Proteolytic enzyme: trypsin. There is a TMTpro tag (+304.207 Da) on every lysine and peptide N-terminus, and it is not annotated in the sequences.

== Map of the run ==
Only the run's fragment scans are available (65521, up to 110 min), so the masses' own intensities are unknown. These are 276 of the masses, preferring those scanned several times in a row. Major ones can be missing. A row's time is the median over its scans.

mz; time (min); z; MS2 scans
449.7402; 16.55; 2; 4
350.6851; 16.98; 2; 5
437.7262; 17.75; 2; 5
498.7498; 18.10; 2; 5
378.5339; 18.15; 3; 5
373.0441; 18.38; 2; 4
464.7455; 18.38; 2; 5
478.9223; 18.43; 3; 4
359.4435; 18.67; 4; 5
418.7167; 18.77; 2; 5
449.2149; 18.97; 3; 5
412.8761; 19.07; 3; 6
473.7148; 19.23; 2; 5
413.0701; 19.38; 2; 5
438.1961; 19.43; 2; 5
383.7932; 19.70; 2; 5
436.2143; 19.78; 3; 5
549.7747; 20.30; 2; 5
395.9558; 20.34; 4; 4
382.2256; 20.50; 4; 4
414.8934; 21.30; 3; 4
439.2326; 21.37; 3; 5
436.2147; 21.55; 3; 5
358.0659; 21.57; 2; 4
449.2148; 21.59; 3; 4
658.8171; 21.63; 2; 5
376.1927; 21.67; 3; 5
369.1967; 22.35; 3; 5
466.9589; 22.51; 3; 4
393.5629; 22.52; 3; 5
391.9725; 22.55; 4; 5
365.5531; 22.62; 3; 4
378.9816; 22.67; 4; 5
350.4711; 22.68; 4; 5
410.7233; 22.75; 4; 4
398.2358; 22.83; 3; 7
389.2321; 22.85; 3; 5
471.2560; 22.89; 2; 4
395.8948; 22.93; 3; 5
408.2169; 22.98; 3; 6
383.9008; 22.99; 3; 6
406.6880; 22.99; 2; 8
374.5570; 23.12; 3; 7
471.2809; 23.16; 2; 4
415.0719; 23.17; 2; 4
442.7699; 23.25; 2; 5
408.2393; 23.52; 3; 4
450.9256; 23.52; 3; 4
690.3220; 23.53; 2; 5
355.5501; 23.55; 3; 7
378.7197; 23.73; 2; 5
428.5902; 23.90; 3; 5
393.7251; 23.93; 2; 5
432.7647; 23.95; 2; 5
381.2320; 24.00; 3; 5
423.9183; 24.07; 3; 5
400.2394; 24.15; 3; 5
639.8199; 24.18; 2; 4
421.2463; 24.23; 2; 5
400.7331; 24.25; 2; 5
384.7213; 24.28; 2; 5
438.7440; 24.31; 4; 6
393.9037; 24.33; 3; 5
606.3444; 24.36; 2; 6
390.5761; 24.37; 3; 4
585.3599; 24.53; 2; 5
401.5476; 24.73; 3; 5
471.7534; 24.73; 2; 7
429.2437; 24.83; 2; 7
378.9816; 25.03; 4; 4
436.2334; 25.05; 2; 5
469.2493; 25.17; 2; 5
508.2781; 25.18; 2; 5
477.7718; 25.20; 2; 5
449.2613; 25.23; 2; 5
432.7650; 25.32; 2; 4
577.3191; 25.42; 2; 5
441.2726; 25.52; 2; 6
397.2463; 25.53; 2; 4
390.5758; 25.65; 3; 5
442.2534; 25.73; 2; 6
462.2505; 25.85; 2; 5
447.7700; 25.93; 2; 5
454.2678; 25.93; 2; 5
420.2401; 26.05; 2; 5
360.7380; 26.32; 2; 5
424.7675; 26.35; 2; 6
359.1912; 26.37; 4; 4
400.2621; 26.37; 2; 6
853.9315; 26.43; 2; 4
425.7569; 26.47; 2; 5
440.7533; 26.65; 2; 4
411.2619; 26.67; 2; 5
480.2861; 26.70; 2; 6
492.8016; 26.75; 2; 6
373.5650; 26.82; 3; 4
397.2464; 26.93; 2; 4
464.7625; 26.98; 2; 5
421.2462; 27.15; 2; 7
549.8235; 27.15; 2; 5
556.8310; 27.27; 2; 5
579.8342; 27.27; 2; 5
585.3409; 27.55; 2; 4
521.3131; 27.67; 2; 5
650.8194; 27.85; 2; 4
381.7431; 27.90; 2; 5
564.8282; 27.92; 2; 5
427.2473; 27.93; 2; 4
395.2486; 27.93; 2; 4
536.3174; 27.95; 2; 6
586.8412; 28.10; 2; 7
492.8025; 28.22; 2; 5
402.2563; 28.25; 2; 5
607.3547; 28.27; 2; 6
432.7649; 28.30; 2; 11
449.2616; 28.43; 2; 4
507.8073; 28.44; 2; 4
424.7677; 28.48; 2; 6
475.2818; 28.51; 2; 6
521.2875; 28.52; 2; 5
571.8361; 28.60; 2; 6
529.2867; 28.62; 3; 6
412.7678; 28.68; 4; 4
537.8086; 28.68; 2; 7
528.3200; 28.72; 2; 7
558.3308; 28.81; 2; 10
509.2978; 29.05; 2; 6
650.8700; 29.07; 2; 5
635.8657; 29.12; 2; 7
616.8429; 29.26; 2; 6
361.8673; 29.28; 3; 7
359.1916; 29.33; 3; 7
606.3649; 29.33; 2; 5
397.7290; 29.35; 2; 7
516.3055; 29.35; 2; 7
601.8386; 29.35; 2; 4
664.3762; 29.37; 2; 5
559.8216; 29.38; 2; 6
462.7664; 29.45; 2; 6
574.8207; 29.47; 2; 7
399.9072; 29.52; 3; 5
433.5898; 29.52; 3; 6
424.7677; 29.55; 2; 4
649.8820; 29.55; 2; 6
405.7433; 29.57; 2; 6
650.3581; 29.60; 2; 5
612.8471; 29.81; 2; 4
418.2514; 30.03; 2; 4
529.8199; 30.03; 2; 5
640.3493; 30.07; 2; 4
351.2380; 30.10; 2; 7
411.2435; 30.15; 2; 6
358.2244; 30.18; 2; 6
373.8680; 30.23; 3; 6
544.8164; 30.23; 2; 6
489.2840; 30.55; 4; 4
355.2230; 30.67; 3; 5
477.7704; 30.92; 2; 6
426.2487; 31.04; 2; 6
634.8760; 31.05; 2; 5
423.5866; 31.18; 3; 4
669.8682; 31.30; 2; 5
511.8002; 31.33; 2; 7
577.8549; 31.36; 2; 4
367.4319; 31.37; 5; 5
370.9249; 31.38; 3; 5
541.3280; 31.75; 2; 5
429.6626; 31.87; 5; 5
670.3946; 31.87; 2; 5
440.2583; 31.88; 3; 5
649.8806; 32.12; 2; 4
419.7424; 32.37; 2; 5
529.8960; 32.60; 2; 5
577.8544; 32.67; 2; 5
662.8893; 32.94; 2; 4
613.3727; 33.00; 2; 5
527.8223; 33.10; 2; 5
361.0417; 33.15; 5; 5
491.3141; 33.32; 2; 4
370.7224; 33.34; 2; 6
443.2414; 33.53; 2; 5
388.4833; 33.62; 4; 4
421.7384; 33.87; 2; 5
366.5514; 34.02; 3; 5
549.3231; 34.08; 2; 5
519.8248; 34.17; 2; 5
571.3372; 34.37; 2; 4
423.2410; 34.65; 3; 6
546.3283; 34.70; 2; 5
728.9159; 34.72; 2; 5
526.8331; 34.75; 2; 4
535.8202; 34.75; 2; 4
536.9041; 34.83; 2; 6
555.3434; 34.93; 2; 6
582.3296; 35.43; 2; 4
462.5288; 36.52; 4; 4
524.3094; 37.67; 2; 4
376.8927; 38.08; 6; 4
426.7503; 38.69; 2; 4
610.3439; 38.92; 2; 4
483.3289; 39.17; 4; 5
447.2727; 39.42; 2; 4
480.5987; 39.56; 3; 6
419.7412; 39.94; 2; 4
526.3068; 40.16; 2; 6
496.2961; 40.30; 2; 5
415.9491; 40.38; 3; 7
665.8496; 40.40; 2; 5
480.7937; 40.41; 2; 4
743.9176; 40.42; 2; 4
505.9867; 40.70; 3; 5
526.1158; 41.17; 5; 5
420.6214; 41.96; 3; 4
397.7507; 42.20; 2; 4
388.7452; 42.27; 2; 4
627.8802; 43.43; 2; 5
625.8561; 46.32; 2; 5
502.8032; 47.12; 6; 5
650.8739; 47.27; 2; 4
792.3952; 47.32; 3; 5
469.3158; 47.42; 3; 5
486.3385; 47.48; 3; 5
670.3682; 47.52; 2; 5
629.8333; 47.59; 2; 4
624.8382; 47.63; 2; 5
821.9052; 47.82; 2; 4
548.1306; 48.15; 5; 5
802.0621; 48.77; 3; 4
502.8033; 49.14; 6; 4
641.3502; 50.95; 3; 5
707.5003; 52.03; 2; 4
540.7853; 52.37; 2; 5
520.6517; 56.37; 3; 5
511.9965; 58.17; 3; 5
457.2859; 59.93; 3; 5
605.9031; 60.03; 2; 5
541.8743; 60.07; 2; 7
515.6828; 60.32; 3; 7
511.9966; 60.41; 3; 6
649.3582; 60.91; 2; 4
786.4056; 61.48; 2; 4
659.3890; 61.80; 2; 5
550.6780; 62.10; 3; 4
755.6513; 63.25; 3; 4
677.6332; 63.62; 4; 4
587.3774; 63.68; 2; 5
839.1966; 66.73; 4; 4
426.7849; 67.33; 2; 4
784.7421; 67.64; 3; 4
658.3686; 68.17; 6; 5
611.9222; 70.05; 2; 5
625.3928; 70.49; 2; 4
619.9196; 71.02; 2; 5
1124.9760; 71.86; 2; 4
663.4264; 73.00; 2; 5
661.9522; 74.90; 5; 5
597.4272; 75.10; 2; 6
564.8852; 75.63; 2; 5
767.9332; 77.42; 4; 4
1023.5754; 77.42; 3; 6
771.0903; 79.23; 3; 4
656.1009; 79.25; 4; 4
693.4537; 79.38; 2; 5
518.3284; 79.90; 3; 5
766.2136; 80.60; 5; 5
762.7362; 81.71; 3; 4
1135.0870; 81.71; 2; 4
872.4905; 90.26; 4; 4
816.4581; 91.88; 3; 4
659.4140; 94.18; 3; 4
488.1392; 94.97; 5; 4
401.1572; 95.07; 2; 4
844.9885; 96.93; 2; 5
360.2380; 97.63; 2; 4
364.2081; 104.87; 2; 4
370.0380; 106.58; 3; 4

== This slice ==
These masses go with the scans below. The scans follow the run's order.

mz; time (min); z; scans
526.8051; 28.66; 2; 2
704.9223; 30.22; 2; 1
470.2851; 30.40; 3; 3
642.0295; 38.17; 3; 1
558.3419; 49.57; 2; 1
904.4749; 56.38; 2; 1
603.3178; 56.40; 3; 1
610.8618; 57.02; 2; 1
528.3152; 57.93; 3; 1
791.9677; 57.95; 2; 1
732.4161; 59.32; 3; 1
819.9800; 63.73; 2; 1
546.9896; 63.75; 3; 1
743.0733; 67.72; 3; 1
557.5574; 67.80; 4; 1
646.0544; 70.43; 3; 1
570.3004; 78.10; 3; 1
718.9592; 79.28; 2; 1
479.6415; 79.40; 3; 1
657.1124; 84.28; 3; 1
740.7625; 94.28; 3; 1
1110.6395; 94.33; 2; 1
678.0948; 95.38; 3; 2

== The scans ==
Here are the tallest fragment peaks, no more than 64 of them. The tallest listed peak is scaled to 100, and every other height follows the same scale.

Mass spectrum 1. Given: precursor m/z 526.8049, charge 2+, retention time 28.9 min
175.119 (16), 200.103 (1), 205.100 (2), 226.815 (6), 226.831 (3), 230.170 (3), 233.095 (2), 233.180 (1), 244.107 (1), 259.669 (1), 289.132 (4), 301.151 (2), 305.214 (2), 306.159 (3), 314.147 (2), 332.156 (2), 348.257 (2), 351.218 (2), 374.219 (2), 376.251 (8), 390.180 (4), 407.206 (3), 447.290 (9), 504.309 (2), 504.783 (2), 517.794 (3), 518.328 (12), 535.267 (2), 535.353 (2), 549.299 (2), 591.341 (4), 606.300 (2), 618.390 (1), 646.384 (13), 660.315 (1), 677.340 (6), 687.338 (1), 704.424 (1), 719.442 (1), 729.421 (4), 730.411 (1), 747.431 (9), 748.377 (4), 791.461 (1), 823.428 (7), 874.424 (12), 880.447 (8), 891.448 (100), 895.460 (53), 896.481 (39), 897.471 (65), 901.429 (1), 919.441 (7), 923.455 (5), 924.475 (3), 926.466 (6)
First choice: AQSISSR
Conf.: 80%
Peak labels:
175.12 → y1+
549.30 → y5+
376.25 → b1+
504.31 → b2+
591.34 → b3+
704.42 → b4+
791.46 → b5+
332.16 → y3-NH3+
348.26 → a1+
517.79 → parent-H2O++
305.21 → intact tag

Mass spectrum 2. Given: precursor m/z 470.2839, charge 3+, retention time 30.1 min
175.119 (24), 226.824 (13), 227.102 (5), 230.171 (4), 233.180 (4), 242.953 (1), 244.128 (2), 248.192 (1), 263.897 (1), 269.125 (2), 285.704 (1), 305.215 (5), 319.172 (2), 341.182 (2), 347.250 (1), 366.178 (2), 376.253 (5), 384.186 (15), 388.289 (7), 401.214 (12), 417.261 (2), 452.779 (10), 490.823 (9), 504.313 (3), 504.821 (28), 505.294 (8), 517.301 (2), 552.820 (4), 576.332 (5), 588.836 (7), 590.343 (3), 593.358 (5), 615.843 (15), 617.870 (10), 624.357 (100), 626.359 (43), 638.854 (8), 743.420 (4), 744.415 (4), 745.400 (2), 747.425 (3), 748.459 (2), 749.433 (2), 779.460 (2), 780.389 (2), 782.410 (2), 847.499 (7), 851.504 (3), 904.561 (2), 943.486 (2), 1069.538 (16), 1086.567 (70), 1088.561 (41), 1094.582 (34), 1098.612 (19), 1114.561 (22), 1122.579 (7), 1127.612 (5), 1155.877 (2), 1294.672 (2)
First choice: AEAKPER
Conf.: 99%
Peak labels:
175.12 → y1+
401.21 → y3+
417.26 → y4++
904.56 → y5+
452.78 → y5++
517.30 → y6++
376.25 → b1+
505.29 → b2+
576.33 → b3+
504.82 → b4++
617.87 → b6++
384.19 → y3-NH3+
305.22 → intact tag

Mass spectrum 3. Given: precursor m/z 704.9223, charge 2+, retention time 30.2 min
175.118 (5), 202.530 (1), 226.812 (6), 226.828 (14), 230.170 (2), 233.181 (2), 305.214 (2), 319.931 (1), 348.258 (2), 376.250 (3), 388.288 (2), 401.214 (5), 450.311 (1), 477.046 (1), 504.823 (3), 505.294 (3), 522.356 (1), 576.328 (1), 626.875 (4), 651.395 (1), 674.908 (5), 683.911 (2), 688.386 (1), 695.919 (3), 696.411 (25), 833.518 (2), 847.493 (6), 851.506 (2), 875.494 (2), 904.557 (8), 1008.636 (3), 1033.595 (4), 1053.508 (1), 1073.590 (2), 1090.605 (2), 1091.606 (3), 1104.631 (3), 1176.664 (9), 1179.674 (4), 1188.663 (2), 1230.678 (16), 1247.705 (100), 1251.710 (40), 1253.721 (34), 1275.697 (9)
The same neutral mass as scan 2, in a different charge state and at about the same time. The peaks in common include that scan's b1+, b2+, b3+, b4++, y1+, y3+ and y5+.
First choice: AEAKPER
Conf.: 99%
Peak labels:
175.12 → y1+
401.21 → y3+
833.52 → y4+
904.56 → y5+
1033.60 → y6+
376.25 → b1+
505.29 → b2+
576.33 → b3+
1008.64 → b4+
504.82 → b4++
348.26 → a1+
695.92 → parent-H2O++
696.41 → parent-NH3++
305.21 → intact tag

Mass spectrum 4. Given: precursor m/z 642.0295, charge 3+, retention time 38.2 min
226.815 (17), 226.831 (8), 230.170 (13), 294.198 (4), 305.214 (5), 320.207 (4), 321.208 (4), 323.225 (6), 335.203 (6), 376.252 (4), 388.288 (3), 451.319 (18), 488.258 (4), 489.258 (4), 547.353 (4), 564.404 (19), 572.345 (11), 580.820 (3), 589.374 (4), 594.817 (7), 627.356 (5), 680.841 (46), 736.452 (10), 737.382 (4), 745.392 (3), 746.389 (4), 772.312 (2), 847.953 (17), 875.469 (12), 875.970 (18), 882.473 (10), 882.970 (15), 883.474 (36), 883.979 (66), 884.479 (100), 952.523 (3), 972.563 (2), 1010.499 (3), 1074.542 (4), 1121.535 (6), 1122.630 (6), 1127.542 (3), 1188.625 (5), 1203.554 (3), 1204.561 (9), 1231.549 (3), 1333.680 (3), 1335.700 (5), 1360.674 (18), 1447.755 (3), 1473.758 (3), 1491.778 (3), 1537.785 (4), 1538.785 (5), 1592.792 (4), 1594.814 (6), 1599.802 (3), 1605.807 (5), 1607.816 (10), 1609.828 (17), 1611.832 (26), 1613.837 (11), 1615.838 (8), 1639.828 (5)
First choice: AGRPATNSEGDLK
Conf.: 99%
Peak labels:
451.32 → y1+
564.40 → y2+
736.45 → y4+
952.52 → y6+
1335.70 → y10+
376.25 → b1+
589.37 → b3+
972.56 → b7+
1188.63 → b9+
594.82 → b9++
1360.67 → b11+
680.84 → b11++
1473.76 → b12+
737.38 → b12++
572.35 → b3-NH3+
335.20 → b4-NH3++
305.21 → intact tag

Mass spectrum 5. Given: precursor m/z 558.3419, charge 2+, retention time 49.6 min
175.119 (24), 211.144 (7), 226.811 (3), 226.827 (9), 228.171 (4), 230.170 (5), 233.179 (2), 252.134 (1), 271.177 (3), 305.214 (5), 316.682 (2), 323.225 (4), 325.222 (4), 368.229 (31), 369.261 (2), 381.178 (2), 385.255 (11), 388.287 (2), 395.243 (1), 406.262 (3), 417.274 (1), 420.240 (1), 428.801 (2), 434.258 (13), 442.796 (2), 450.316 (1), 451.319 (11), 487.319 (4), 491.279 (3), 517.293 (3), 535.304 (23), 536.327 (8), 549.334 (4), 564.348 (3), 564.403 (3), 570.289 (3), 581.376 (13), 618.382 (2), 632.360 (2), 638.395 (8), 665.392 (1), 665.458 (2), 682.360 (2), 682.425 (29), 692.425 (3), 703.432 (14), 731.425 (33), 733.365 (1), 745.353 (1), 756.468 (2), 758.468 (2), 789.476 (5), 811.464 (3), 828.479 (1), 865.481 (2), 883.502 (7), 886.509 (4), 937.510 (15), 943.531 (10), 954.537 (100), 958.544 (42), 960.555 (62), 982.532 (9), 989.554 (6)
First choice: ETPVPLR
Conf.: 99%
Peak labels:
175.12 → y1+
385.26 → y3+
581.38 → y5+
682.43 → y6+
434.26 → b1+
535.30 → b2+
632.36 → b3+
731.43 → b4+
828.48 → b5+
271.18 → y2-NH3+
368.23 → y3-NH3+
564.35 → y5-NH3+
665.39 → y6-NH3+
517.29 → b2-H2O+
406.26 → a1+
703.43 → a4+
549.33 → parent-H2O++
305.21 → intact tag

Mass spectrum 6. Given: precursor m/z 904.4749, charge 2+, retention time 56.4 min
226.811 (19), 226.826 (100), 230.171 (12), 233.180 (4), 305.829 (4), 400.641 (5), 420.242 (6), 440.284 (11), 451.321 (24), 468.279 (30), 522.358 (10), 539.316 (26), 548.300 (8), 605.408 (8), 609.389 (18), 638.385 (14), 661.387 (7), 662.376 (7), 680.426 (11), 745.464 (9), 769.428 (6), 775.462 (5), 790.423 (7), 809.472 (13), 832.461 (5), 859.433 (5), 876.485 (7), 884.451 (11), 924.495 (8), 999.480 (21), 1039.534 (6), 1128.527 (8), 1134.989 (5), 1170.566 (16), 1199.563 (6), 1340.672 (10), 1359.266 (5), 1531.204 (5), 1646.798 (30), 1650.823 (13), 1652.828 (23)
First choice: YAVMDDEASAK
Conf.: 99%
Peak labels:
451.32 → y1+
522.36 → y2+
609.39 → y3+
680.43 → y4+
809.47 → y5+
924.50 → y6+
1039.53 → y7+
1170.57 → y8+
1340.67 → y10+
468.28 → b1+
539.32 → b2+
638.39 → b3+
769.43 → b4+
884.45 → b5+
999.48 → b6+
1128.53 → b7+
1199.56 → b8+
440.28 → a1+

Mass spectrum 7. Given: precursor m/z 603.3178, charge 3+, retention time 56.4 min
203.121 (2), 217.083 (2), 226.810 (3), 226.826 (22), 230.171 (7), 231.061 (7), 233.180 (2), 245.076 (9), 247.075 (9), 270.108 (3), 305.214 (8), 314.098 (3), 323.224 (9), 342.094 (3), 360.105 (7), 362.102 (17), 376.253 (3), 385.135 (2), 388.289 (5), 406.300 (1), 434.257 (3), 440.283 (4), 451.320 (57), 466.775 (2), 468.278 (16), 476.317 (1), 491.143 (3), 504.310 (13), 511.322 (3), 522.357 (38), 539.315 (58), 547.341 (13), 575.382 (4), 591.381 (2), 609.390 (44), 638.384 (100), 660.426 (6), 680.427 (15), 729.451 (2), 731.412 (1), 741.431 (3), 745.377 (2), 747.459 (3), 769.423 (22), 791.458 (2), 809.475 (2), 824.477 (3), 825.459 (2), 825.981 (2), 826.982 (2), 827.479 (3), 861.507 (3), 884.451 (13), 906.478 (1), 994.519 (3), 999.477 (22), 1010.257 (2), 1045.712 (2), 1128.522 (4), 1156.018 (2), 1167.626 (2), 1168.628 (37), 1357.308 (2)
Same neutral mass as scan 6, at another charge and at about the same time. Recurring here: scan 6's b5+, b6+, b7+, y1+, y2+, y3+, y4+ and y5+.
First choice: YAVMDDEASAK
Conf.: 99%
Peak labels:
451.32 → y1+
522.36 → y2+
609.39 → y3+
680.43 → y4+
809.48 → y5+
468.28 → b1+
539.32 → b2+
638.38 → b3+
769.42 → b4+
884.45 → b5+
999.48 → b6+
1128.52 → b7+
591.38 → y3-H2O+
791.46 → y5-H2O+
906.48 → y6-H2O+
440.28 → a1+
511.32 → a2+
741.43 → a4+
217.08 → int(DE-CO)
231.06 → int(DD)
245.08 → int(DE)
247.08 → int(MD)
342.09 → int(DDE-H2O)
360.11 → int(DDE)
362.10 → int(MDD)
491.14 → int(MDDE)
305.21 → intact tag

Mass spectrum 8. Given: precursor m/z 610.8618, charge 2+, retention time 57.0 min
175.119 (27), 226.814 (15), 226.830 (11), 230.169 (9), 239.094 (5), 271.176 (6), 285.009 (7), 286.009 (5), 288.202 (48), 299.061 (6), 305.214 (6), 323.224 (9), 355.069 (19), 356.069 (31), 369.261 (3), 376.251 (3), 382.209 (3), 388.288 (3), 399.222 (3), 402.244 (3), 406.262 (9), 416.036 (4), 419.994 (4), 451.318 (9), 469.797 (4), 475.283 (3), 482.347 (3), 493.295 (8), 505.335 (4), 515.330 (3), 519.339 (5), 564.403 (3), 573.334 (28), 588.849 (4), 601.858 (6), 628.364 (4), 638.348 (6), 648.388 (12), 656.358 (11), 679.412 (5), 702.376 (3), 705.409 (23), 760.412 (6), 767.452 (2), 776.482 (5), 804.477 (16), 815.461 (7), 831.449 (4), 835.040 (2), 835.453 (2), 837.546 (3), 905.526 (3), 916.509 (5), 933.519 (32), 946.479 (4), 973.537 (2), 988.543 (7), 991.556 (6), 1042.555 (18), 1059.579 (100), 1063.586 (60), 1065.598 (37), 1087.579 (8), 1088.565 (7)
First choice: TLEGVEIR
Conf.: 99%
Peak labels:
175.12 → y1+
288.20 → y2+
573.33 → y5+
702.38 → y6+
815.46 → y7+
406.26 → b1+
648.39 → b3+
705.41 → b4+
804.48 → b5+
933.52 → b6+
271.18 → y2-NH3+
776.48 → a5+
905.53 → a6+
601.86 → parent-H2O++
399.22 → int(LEGV)
305.21 → intact tag

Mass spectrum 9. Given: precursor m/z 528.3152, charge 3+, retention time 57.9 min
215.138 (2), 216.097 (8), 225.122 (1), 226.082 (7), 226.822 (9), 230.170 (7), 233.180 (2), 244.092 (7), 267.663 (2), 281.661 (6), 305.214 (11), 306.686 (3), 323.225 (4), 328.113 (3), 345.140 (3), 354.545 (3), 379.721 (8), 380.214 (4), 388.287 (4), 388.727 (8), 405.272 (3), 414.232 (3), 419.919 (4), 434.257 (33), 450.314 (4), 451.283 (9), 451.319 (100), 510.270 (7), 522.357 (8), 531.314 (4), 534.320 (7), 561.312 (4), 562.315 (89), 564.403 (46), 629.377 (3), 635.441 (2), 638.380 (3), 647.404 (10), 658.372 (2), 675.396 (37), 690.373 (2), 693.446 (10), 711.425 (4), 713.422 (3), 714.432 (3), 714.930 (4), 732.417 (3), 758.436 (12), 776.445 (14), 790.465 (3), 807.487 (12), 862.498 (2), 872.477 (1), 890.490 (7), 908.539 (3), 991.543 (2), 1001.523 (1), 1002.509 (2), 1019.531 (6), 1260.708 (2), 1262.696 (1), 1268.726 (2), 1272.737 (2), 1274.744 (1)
First choice: EQLTNELK
Conf.: 99%
Peak labels:
451.32 → y1+
564.40 → y2+
693.45 → y3+
807.49 → y4+
908.54 → y5+
434.26 → b1+
562.32 → b2+
675.40 → b3+
776.45 → b4+
890.49 → b5+
1019.53 → b6+
790.47 → y4-NH3+
658.37 → b3-NH3+
758.44 → b4-H2O+
872.48 → b5-H2O+
1001.52 → b6-H2O+
1002.51 → b6-NH3+
534.32 → a2+
647.40 → a3+
862.50 → a5+
991.54 → a6+
215.14 → int(LT)
216.10 → int(TN)
226.08 → int(NE-H2O)
244.09 → int(NE)
345.14 → int(TNE)
305.21 → intact tag

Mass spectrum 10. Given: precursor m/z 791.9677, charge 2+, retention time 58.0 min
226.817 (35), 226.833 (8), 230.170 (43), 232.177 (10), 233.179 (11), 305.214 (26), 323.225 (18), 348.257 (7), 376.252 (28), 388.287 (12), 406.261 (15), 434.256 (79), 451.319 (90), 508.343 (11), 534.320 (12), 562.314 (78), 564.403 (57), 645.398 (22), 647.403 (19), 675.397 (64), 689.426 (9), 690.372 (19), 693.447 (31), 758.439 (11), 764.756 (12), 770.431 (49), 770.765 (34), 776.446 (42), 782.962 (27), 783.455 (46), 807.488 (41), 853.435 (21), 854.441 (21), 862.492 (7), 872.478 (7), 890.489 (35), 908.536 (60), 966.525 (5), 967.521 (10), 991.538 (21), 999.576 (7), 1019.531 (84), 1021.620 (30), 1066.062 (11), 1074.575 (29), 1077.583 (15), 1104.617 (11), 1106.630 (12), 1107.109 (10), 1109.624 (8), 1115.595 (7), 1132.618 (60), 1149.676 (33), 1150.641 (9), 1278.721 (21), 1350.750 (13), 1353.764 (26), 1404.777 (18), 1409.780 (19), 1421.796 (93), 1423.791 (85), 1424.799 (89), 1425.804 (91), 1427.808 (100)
The same neutral mass as scan 9, at another charge and at about the same time. The peaks in common include scan 9's b4+, b5+, b6+, y1+, y2+, y3+, y4+ and y5+.
First choice: EQLTNELK
Conf.: 99%
Peak labels:
451.32 → y1+
564.40 → y2+
693.45 → y3+
807.49 → y4+
908.54 → y5+
1021.62 → y6+
1149.68 → y7+
434.26 → b1+
562.31 → b2+
675.40 → b3+
776.45 → b4+
890.49 → b5+
1019.53 → b6+
1132.62 → b7+
758.44 → b4-H2O+
872.48 → b5-H2O+
1115.60 → b7-NH3+
406.26 → a1+
534.32 → a2+
647.40 → a3+
862.49 → a5+
991.54 → a6+
1104.62 → a7+
782.96 → parent-H2O++
783.46 → parent-NH3++
305.21 → intact tag

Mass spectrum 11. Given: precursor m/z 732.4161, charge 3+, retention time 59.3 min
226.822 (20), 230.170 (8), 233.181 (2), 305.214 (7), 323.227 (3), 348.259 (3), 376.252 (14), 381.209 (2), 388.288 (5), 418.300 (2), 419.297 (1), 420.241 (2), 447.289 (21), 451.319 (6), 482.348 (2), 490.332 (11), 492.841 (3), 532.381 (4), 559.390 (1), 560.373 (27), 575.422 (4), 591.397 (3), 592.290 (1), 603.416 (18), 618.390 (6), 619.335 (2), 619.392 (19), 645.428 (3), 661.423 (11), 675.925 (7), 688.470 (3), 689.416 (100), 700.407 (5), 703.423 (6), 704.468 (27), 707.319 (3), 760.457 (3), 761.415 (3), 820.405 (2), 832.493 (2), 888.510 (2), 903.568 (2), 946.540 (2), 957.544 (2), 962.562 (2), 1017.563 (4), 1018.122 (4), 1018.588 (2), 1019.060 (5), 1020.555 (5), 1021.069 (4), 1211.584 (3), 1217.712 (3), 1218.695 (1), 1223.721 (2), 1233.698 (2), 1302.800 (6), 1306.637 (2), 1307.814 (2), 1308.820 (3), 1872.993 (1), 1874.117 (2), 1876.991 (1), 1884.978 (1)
First choice: DGDDIYLDTKK
Conf.: 65%
Peak labels:
451.32 → y1+
492.84 → y3++
888.51 → y10++
420.24 → b1+
592.29 → b3+
707.32 → b4+
820.41 → b5+
1211.58 → b8+
305.21 → intact tag

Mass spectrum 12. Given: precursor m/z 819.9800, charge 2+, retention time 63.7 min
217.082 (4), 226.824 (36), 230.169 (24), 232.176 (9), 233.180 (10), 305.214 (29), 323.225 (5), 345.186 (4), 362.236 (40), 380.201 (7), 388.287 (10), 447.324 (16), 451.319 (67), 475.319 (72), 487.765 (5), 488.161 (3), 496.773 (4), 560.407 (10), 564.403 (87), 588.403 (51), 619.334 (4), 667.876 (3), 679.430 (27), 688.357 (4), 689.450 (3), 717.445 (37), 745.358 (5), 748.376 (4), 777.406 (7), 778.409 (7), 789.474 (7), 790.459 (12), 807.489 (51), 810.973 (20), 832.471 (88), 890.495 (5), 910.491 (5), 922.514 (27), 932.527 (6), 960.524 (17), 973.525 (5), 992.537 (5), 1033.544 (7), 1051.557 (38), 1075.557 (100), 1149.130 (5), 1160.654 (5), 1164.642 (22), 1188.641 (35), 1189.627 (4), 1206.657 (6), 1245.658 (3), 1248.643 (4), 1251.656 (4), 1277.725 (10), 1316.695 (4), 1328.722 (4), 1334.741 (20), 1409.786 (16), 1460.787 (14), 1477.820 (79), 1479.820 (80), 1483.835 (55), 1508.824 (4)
First choice: GLIEDQDLK
Conf.: 99%
Peak labels:
451.32 → y1+
564.40 → y2+
679.43 → y3+
807.49 → y4+
922.51 → y5+
1051.56 → y6+
1164.64 → y7+
1277.73 → y8+
362.24 → b1+
475.32 → b2+
588.40 → b3+
717.45 → b4+
832.47 → b5+
960.52 → b6+
1075.56 → b7+
1188.64 → b8+
789.47 → y4-H2O+
790.46 → y4-NH3+
1033.54 → y6-H2O+
447.32 → a2+
560.41 → a3+
689.45 → a4+
1160.65 → a8+
810.97 → parent-H2O++
488.16 → int(EDQD)
305.21 → intact tag

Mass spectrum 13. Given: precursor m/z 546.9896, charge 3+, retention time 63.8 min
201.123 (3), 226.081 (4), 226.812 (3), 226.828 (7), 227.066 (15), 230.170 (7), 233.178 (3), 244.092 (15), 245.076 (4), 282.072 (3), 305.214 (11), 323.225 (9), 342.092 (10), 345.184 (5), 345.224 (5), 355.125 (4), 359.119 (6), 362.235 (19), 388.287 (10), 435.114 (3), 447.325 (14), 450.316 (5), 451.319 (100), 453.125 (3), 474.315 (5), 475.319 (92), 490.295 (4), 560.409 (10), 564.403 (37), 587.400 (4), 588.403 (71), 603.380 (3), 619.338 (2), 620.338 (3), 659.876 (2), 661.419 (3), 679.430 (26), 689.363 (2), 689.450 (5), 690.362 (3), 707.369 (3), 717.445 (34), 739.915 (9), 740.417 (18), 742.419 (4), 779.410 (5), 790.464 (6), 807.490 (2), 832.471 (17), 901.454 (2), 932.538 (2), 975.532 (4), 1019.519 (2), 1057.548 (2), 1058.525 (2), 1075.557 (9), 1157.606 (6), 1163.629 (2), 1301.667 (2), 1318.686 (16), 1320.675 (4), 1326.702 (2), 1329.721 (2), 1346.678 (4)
Same neutral mass as scan 12, at another charge and at about the same time. Recurring here: that scan's b3+, b4+, b5+, b7+, y1+, y2+, y3+ and y4+.
First choice: GLIEDQDLK
Conf.: 99%
Peak labels:
451.32 → y1+
564.40 → y2+
679.43 → y3+
807.49 → y4+
362.24 → b1+
475.32 → b2+
588.40 → b3+
717.45 → b4+
832.47 → b5+
1075.56 → b7+
661.42 → y3-H2O+
790.46 → y4-NH3+
1057.55 → b7-H2O+
1058.53 → b7-NH3+
447.33 → a2+
560.41 → a3+
689.45 → a4+
227.07 → int(ED-H2O)
244.09 → int(DQ)
245.08 → int(ED)
359.12 → int(DQD)
305.21 → intact tag

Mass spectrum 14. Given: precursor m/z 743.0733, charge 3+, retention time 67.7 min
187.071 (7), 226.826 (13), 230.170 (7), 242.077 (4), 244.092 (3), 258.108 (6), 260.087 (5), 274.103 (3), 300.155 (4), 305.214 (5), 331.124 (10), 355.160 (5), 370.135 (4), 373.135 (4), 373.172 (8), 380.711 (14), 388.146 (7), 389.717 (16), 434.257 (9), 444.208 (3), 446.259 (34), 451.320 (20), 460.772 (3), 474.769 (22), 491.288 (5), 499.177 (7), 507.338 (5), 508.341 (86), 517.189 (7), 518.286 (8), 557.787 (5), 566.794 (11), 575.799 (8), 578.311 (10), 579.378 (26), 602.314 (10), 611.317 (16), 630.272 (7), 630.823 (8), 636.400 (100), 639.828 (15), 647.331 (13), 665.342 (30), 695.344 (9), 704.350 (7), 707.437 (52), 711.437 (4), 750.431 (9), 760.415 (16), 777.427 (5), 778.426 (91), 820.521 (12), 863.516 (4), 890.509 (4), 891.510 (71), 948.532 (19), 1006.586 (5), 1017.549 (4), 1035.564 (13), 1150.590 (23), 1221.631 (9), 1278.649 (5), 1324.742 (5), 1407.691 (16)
First choice: EGSSLLGSDAGELAGAGK
Conf.: 99%
Peak labels:
451.32 → y1+
508.34 → y2+
579.38 → y3+
636.40 → y4+
707.44 → y5+
820.52 → y6+
1006.59 → y8+
434.26 → b1+
578.31 → b3+
665.34 → b4+
778.43 → b5+
891.51 → b6+
948.53 → b7+
1035.56 → b8+
1150.59 → b9+
1221.63 → b10+
1278.65 → b11+
1407.69 → b12+
647.33 → b4-H2O+
760.42 → b5-H2O+
1017.55 → b8-H2O+
750.43 → a5+
863.52 → a6+
187.07 → int(DA)
242.08 → int(GSD-H2O)
244.09 → int(DAG)
258.11 → int(AGE)
260.09 → int(GSD)
274.10 → int(SDA)
300.16 → int(GEL)
331.12 → int(GSDA)
373.14 → int(DAGE)
373.17 → int(LGSD)
305.21 → intact tag

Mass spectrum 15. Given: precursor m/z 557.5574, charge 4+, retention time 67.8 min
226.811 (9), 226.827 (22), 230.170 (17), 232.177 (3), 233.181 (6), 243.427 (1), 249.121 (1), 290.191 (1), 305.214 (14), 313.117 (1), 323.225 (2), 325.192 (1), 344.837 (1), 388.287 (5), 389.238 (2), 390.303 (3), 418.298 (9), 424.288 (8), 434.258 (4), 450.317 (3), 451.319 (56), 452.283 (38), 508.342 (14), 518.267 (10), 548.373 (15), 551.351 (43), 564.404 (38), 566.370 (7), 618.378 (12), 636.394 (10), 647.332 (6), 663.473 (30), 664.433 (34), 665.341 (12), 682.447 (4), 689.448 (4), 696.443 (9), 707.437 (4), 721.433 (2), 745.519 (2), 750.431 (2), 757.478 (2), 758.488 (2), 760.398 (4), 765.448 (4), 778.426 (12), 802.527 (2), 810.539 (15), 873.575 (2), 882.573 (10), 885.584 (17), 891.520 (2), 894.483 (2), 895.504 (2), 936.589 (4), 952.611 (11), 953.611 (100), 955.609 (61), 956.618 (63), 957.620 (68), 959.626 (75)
The same neutral mass as scan 14, at another charge and at about the same time. The peaks in common include that scan's b1+, b4+, b5+, b6+, y1+, y2+, y4+ and y5+.
First choice: EGSSLLGSDAGELAGAGK
Conf.: 90%
Peak labels:
451.32 → y1+
508.34 → y2+
290.19 → y3++
636.39 → y4+
707.44 → y5+
434.26 → b1+
665.34 → b4+
778.43 → b5+
891.52 → b6+
647.33 → b4-H2O+
750.43 → a5+
305.21 → intact tag

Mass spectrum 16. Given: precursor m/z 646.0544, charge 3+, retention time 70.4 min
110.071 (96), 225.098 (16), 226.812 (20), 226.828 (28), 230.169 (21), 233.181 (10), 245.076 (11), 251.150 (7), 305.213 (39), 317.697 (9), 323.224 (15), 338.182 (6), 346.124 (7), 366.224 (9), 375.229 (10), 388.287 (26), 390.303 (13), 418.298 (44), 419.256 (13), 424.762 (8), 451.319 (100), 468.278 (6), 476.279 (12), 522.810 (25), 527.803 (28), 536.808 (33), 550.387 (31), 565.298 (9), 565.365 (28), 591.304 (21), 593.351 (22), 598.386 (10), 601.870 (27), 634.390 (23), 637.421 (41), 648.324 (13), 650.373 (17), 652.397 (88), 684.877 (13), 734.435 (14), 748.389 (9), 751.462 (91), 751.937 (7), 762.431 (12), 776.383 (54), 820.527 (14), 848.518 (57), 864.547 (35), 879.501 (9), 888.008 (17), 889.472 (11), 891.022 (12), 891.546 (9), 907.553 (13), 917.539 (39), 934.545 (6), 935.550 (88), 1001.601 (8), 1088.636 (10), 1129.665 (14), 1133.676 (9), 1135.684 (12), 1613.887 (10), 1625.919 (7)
First choice: IFSPVSHLNSVK
Conf.: 99%
Peak labels:
451.32 → y1+
550.39 → y2+
637.42 → y3+
751.46 → y4+
864.55 → y5+
1001.60 → y6+
1088.64 → y7+
418.30 → b1+
565.37 → b2+
652.40 → b3+
848.52 → b5+
935.55 → b6+
536.81 → b7++
593.35 → b8++
650.37 → b9++
734.44 → y4-NH3+
634.39 → b3-H2O+
917.54 → b6-H2O+
527.80 → b7-H2O++
684.88 → b10-H2O++
390.30 → a1+
820.53 → a5+
907.55 → a6+
225.10 → int(SH)
251.15 → int(HL)
338.18 → int(SHL)
110.07 → immonium H
305.21 → intact tag
Likely also present: NGDGQITTEDELFGNQGDKFK [z=5] - b2+ 476.28, b3+ 591.30, y2+ 598.39, b4+ 648.32, b5+ 776.38, b6+ 889.47

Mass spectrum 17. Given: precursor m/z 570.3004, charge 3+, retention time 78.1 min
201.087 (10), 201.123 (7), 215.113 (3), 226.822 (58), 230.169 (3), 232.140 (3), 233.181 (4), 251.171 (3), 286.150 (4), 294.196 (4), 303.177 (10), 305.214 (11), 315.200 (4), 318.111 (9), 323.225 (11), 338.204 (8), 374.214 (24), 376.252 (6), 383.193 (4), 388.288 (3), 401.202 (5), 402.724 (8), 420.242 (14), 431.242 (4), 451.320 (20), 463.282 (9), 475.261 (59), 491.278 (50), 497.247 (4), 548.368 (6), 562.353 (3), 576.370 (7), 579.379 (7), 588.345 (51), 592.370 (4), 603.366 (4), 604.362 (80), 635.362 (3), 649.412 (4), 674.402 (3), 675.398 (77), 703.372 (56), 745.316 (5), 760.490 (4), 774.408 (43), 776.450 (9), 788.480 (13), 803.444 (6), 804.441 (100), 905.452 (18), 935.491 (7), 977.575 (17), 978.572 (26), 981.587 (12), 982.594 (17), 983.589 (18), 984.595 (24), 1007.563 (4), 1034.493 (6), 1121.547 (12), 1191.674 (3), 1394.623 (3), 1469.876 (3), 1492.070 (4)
First choice: DALAEMADITAAGR
Conf.: 99%
Peak labels:
232.14 → y2+
303.18 → y3+
374.21 → y4+
475.26 → y5+
588.35 → y6+
703.37 → y7+
774.41 → y8+
905.45 → y9+
1034.49 → y10+
420.24 → b1+
491.28 → b2+
604.36 → b3+
675.40 → b4+
804.44 → b5+
1121.55 → b8+
215.11 → y2-NH3+
286.15 → y3-NH3+
463.28 → a2+
576.37 → a3+
776.45 → a5+
201.09 → int(AE)
318.11 → int(MAD)
401.20 → int(ADIT)
305.21 → intact tag

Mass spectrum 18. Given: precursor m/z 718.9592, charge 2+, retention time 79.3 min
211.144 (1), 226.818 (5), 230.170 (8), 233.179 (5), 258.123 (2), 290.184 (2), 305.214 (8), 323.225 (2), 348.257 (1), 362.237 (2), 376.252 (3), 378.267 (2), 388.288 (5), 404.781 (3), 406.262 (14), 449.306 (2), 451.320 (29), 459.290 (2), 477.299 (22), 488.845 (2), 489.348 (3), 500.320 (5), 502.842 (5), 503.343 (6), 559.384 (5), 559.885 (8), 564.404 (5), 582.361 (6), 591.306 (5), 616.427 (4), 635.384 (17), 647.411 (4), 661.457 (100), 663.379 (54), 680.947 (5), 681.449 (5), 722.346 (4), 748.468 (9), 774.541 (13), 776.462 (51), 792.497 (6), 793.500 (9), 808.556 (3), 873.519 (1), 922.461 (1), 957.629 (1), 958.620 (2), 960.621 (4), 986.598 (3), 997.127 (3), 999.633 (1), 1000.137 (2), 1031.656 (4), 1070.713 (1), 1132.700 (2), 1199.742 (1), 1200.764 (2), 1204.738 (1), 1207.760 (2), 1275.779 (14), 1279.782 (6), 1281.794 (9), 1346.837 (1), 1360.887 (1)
First choice: TAWIPLK
Conf.: 99%
Peak labels:
451.32 → y1+
564.40 → y2+
661.46 → y3+
774.54 → y4+
960.62 → y5+
1031.66 → y6+
406.26 → b1+
477.30 → b2+
663.38 → b3+
776.46 → b4+
873.52 → b5+
986.60 → b6+
459.29 → b2-H2O+
378.27 → a1+
449.31 → a2+
635.38 → a3+
748.47 → a4+
211.14 → int(IP)
258.12 → int(AW)
305.21 → intact tag

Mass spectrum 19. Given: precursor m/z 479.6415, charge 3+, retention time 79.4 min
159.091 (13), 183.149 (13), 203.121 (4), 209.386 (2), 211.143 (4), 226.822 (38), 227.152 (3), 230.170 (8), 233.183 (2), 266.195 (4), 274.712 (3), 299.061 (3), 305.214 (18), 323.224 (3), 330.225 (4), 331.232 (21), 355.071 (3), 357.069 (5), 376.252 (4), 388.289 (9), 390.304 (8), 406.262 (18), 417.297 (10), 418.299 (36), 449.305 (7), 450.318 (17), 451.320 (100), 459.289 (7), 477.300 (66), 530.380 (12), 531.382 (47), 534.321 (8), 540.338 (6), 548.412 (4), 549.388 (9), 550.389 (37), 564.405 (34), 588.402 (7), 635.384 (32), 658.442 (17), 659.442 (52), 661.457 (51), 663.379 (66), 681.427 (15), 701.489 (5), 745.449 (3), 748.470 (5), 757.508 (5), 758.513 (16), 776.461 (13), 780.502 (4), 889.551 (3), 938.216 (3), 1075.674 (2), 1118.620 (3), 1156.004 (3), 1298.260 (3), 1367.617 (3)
Same neutral mass as scan 18, in a different charge state and at about the same time. Recurring here: that scan's b1+, b2+, b3+, b4+, y1+, y2+ and y3+.
First choice: TAWIPLK
Conf.: 98%
Peak labels:
451.32 → y1+
564.41 → y2+
661.46 → y3+
331.23 → y3++
406.26 → b1+
477.30 → b2+
663.38 → b3+
776.46 → b4+
757.51 → y4-NH3+
459.29 → b2-H2O+
449.31 → a2+
635.38 → a3+
748.47 → a4+
183.15 → int(IP-CO)
211.14 → int(IP)
159.09 → immonium W
305.21 → intact tag

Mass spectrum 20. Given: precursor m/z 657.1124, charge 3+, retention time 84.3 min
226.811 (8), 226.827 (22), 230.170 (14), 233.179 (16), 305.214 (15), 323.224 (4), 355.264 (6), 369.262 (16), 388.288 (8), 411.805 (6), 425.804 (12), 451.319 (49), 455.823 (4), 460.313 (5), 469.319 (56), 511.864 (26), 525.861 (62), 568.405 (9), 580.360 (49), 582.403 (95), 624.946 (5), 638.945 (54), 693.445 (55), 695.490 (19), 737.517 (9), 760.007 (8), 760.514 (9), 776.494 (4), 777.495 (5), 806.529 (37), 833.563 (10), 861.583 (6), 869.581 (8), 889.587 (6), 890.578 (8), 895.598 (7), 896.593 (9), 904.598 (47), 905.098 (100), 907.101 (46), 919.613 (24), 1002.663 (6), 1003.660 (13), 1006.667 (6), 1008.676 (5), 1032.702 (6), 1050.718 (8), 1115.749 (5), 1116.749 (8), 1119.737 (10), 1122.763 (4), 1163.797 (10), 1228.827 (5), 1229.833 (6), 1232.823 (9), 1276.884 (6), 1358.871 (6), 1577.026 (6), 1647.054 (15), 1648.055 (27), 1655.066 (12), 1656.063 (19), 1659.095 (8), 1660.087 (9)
First choice: KLSILLLEK
Conf.: 99%
Peak labels:
451.32 → y1+
580.36 → y2+
693.45 → y3+
806.53 → y4+
919.61 → y5+
460.31 → y5++
1032.70 → y6+
1119.74 → y7+
1232.82 → y8+
737.52 → b1+
369.26 → b1++
425.80 → b2++
469.32 → b3++
1050.72 → b4+
525.86 → b4++
1163.80 → b5+
582.40 → b5++
1276.88 → b6+
638.95 → b6++
695.49 → b7++
760.01 → b8++
305.21 → intact tag
760.51 → b8++ 13C

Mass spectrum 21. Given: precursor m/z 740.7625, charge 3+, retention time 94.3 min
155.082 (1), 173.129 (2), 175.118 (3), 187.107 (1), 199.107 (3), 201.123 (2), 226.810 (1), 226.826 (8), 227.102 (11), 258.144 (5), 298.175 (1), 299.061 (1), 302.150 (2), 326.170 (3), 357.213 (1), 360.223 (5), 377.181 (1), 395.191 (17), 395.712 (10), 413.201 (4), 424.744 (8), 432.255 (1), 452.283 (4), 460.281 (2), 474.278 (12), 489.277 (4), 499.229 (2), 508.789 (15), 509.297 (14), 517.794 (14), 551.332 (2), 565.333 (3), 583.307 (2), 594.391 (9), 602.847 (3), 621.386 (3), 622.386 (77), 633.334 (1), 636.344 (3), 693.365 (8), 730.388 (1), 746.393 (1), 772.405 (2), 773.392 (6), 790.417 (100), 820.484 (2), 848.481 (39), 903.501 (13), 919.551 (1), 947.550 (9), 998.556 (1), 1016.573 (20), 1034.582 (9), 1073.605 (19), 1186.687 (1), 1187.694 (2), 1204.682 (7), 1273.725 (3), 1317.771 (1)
First choice: FGLPEVSLGLIPGFGGTVR
Conf.: 99%
Peak labels:
175.12 → y1+
432.26 → y4+
489.28 → y5+
636.34 → y6+
693.37 → y7+
790.42 → y8+
395.71 → y8++
903.50 → y9+
1073.61 → y11+
1186.69 → y12+
1273.73 → y13+
452.28 → b1+
622.39 → b3+
848.48 → b5+
947.55 → b6+
1034.58 → b7+
1204.68 → b9+
1317.77 → b10+
772.41 → y8-H2O+
773.39 → y8-NH3+
594.39 → a3+
820.48 → a5+
919.55 → a6+
155.08 → int(PG)
173.13 → int(SL-CO)
187.11 → int(VS)
199.11 → int(PE-CO)
201.12 → int(SL)
227.10 → int(PE)
258.14 → int(SLG)
302.15 → int(PGF)
326.17 → int(PEV)
357.21 → int(VSLG)
413.20 → int(PEVS)
583.31 → int(PEVSLG)

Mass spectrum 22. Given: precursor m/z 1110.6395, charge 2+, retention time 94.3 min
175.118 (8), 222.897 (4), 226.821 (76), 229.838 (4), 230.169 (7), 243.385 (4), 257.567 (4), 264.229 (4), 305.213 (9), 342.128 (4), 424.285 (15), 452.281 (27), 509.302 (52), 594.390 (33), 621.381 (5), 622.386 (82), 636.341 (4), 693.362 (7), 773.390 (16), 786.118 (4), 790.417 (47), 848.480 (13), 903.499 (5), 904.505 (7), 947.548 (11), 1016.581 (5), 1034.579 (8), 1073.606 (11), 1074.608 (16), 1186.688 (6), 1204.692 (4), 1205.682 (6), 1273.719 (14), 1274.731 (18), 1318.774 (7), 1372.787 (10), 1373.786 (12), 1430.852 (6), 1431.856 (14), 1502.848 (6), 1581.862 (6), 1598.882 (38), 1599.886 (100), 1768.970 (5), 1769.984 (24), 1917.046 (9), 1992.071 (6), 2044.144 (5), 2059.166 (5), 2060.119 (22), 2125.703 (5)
The same neutral mass as scan 21, at another charge and at about the same time. Recurring here: scan 21's y1+, y6+, y7+, y8+, y9+, y11+, y12+ and y13+.
First choice: FGLPEVSLGLIPGFGGTVR
Conf.: 99%
Peak labels:
175.12 → y1+
636.34 → y6+
693.36 → y7+
790.42 → y8+
903.50 → y9+
1016.58 → y10+
1073.61 → y11+
1186.69 → y12+
1273.72 → y13+
1372.79 → y14+
1598.88 → y16+
452.28 → b1+
509.30 → b2+
622.39 → b3+
848.48 → b5+
947.55 → b6+
1034.58 → b7+
1204.69 → b9+
1430.85 → b11+
773.39 → y8-NH3+
1581.86 → y16-NH3+
424.29 → a1+
594.39 → a3+
305.21 → intact tag
1274.73 → y13+ 13C
1373.79 → y14+ 13C

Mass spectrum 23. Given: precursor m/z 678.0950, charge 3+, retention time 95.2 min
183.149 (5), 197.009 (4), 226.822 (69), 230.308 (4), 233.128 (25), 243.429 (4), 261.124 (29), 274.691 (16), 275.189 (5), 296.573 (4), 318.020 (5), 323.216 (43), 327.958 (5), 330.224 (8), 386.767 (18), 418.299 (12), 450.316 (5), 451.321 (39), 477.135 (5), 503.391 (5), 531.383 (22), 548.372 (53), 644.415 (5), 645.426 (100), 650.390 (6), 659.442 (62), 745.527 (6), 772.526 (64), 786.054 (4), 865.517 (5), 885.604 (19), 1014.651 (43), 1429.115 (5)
First choice: LLQLLEPYLPPK
Conf.: 99%
Peak labels:
451.32 → y1+
548.37 → y2+
274.69 → y2++
645.43 → y3+
323.22 → y3++
418.30 → b1+
531.38 → b2+
659.44 → b3+
772.53 → b4+
885.60 → b5+
1014.65 → b6+
503.39 → a2+
233.13 → int(PY-CO)
261.12 → int(PY)

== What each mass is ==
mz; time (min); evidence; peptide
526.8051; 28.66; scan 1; AQSISSR (uncertain)
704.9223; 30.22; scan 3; AEAKPER
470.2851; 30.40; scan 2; AEAKPER
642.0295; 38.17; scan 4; AGRPATNSEGDLK
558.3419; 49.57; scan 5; ETPVPLR
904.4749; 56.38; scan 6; YAVMDDEASAK
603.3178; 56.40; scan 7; YAVMDDEASAK
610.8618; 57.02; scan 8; TLEGVEIR
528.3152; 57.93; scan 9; EQLTNELK
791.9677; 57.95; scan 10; EQLTNELK
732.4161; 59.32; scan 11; DGDDIYLDTKK (uncertain)
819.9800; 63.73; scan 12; GLIEDQDLK
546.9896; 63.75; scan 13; GLIEDQDLK
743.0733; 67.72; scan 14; EGSSLLGSDAGELAGAGK
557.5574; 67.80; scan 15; EGSSLLGSDAGELAGAGK
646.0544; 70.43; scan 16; IFSPVSHLNSVK
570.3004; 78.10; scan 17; DALAEMADITAAGR
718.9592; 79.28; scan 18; TAWIPLK
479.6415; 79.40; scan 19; TAWIPLK
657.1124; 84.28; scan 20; KLSILLLEK
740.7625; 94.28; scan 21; FGLPEVSLGLIPGFGGTVR
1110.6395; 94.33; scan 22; FGLPEVSLGLIPGFGGTVR
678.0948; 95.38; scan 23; LLQLLEPYLPPK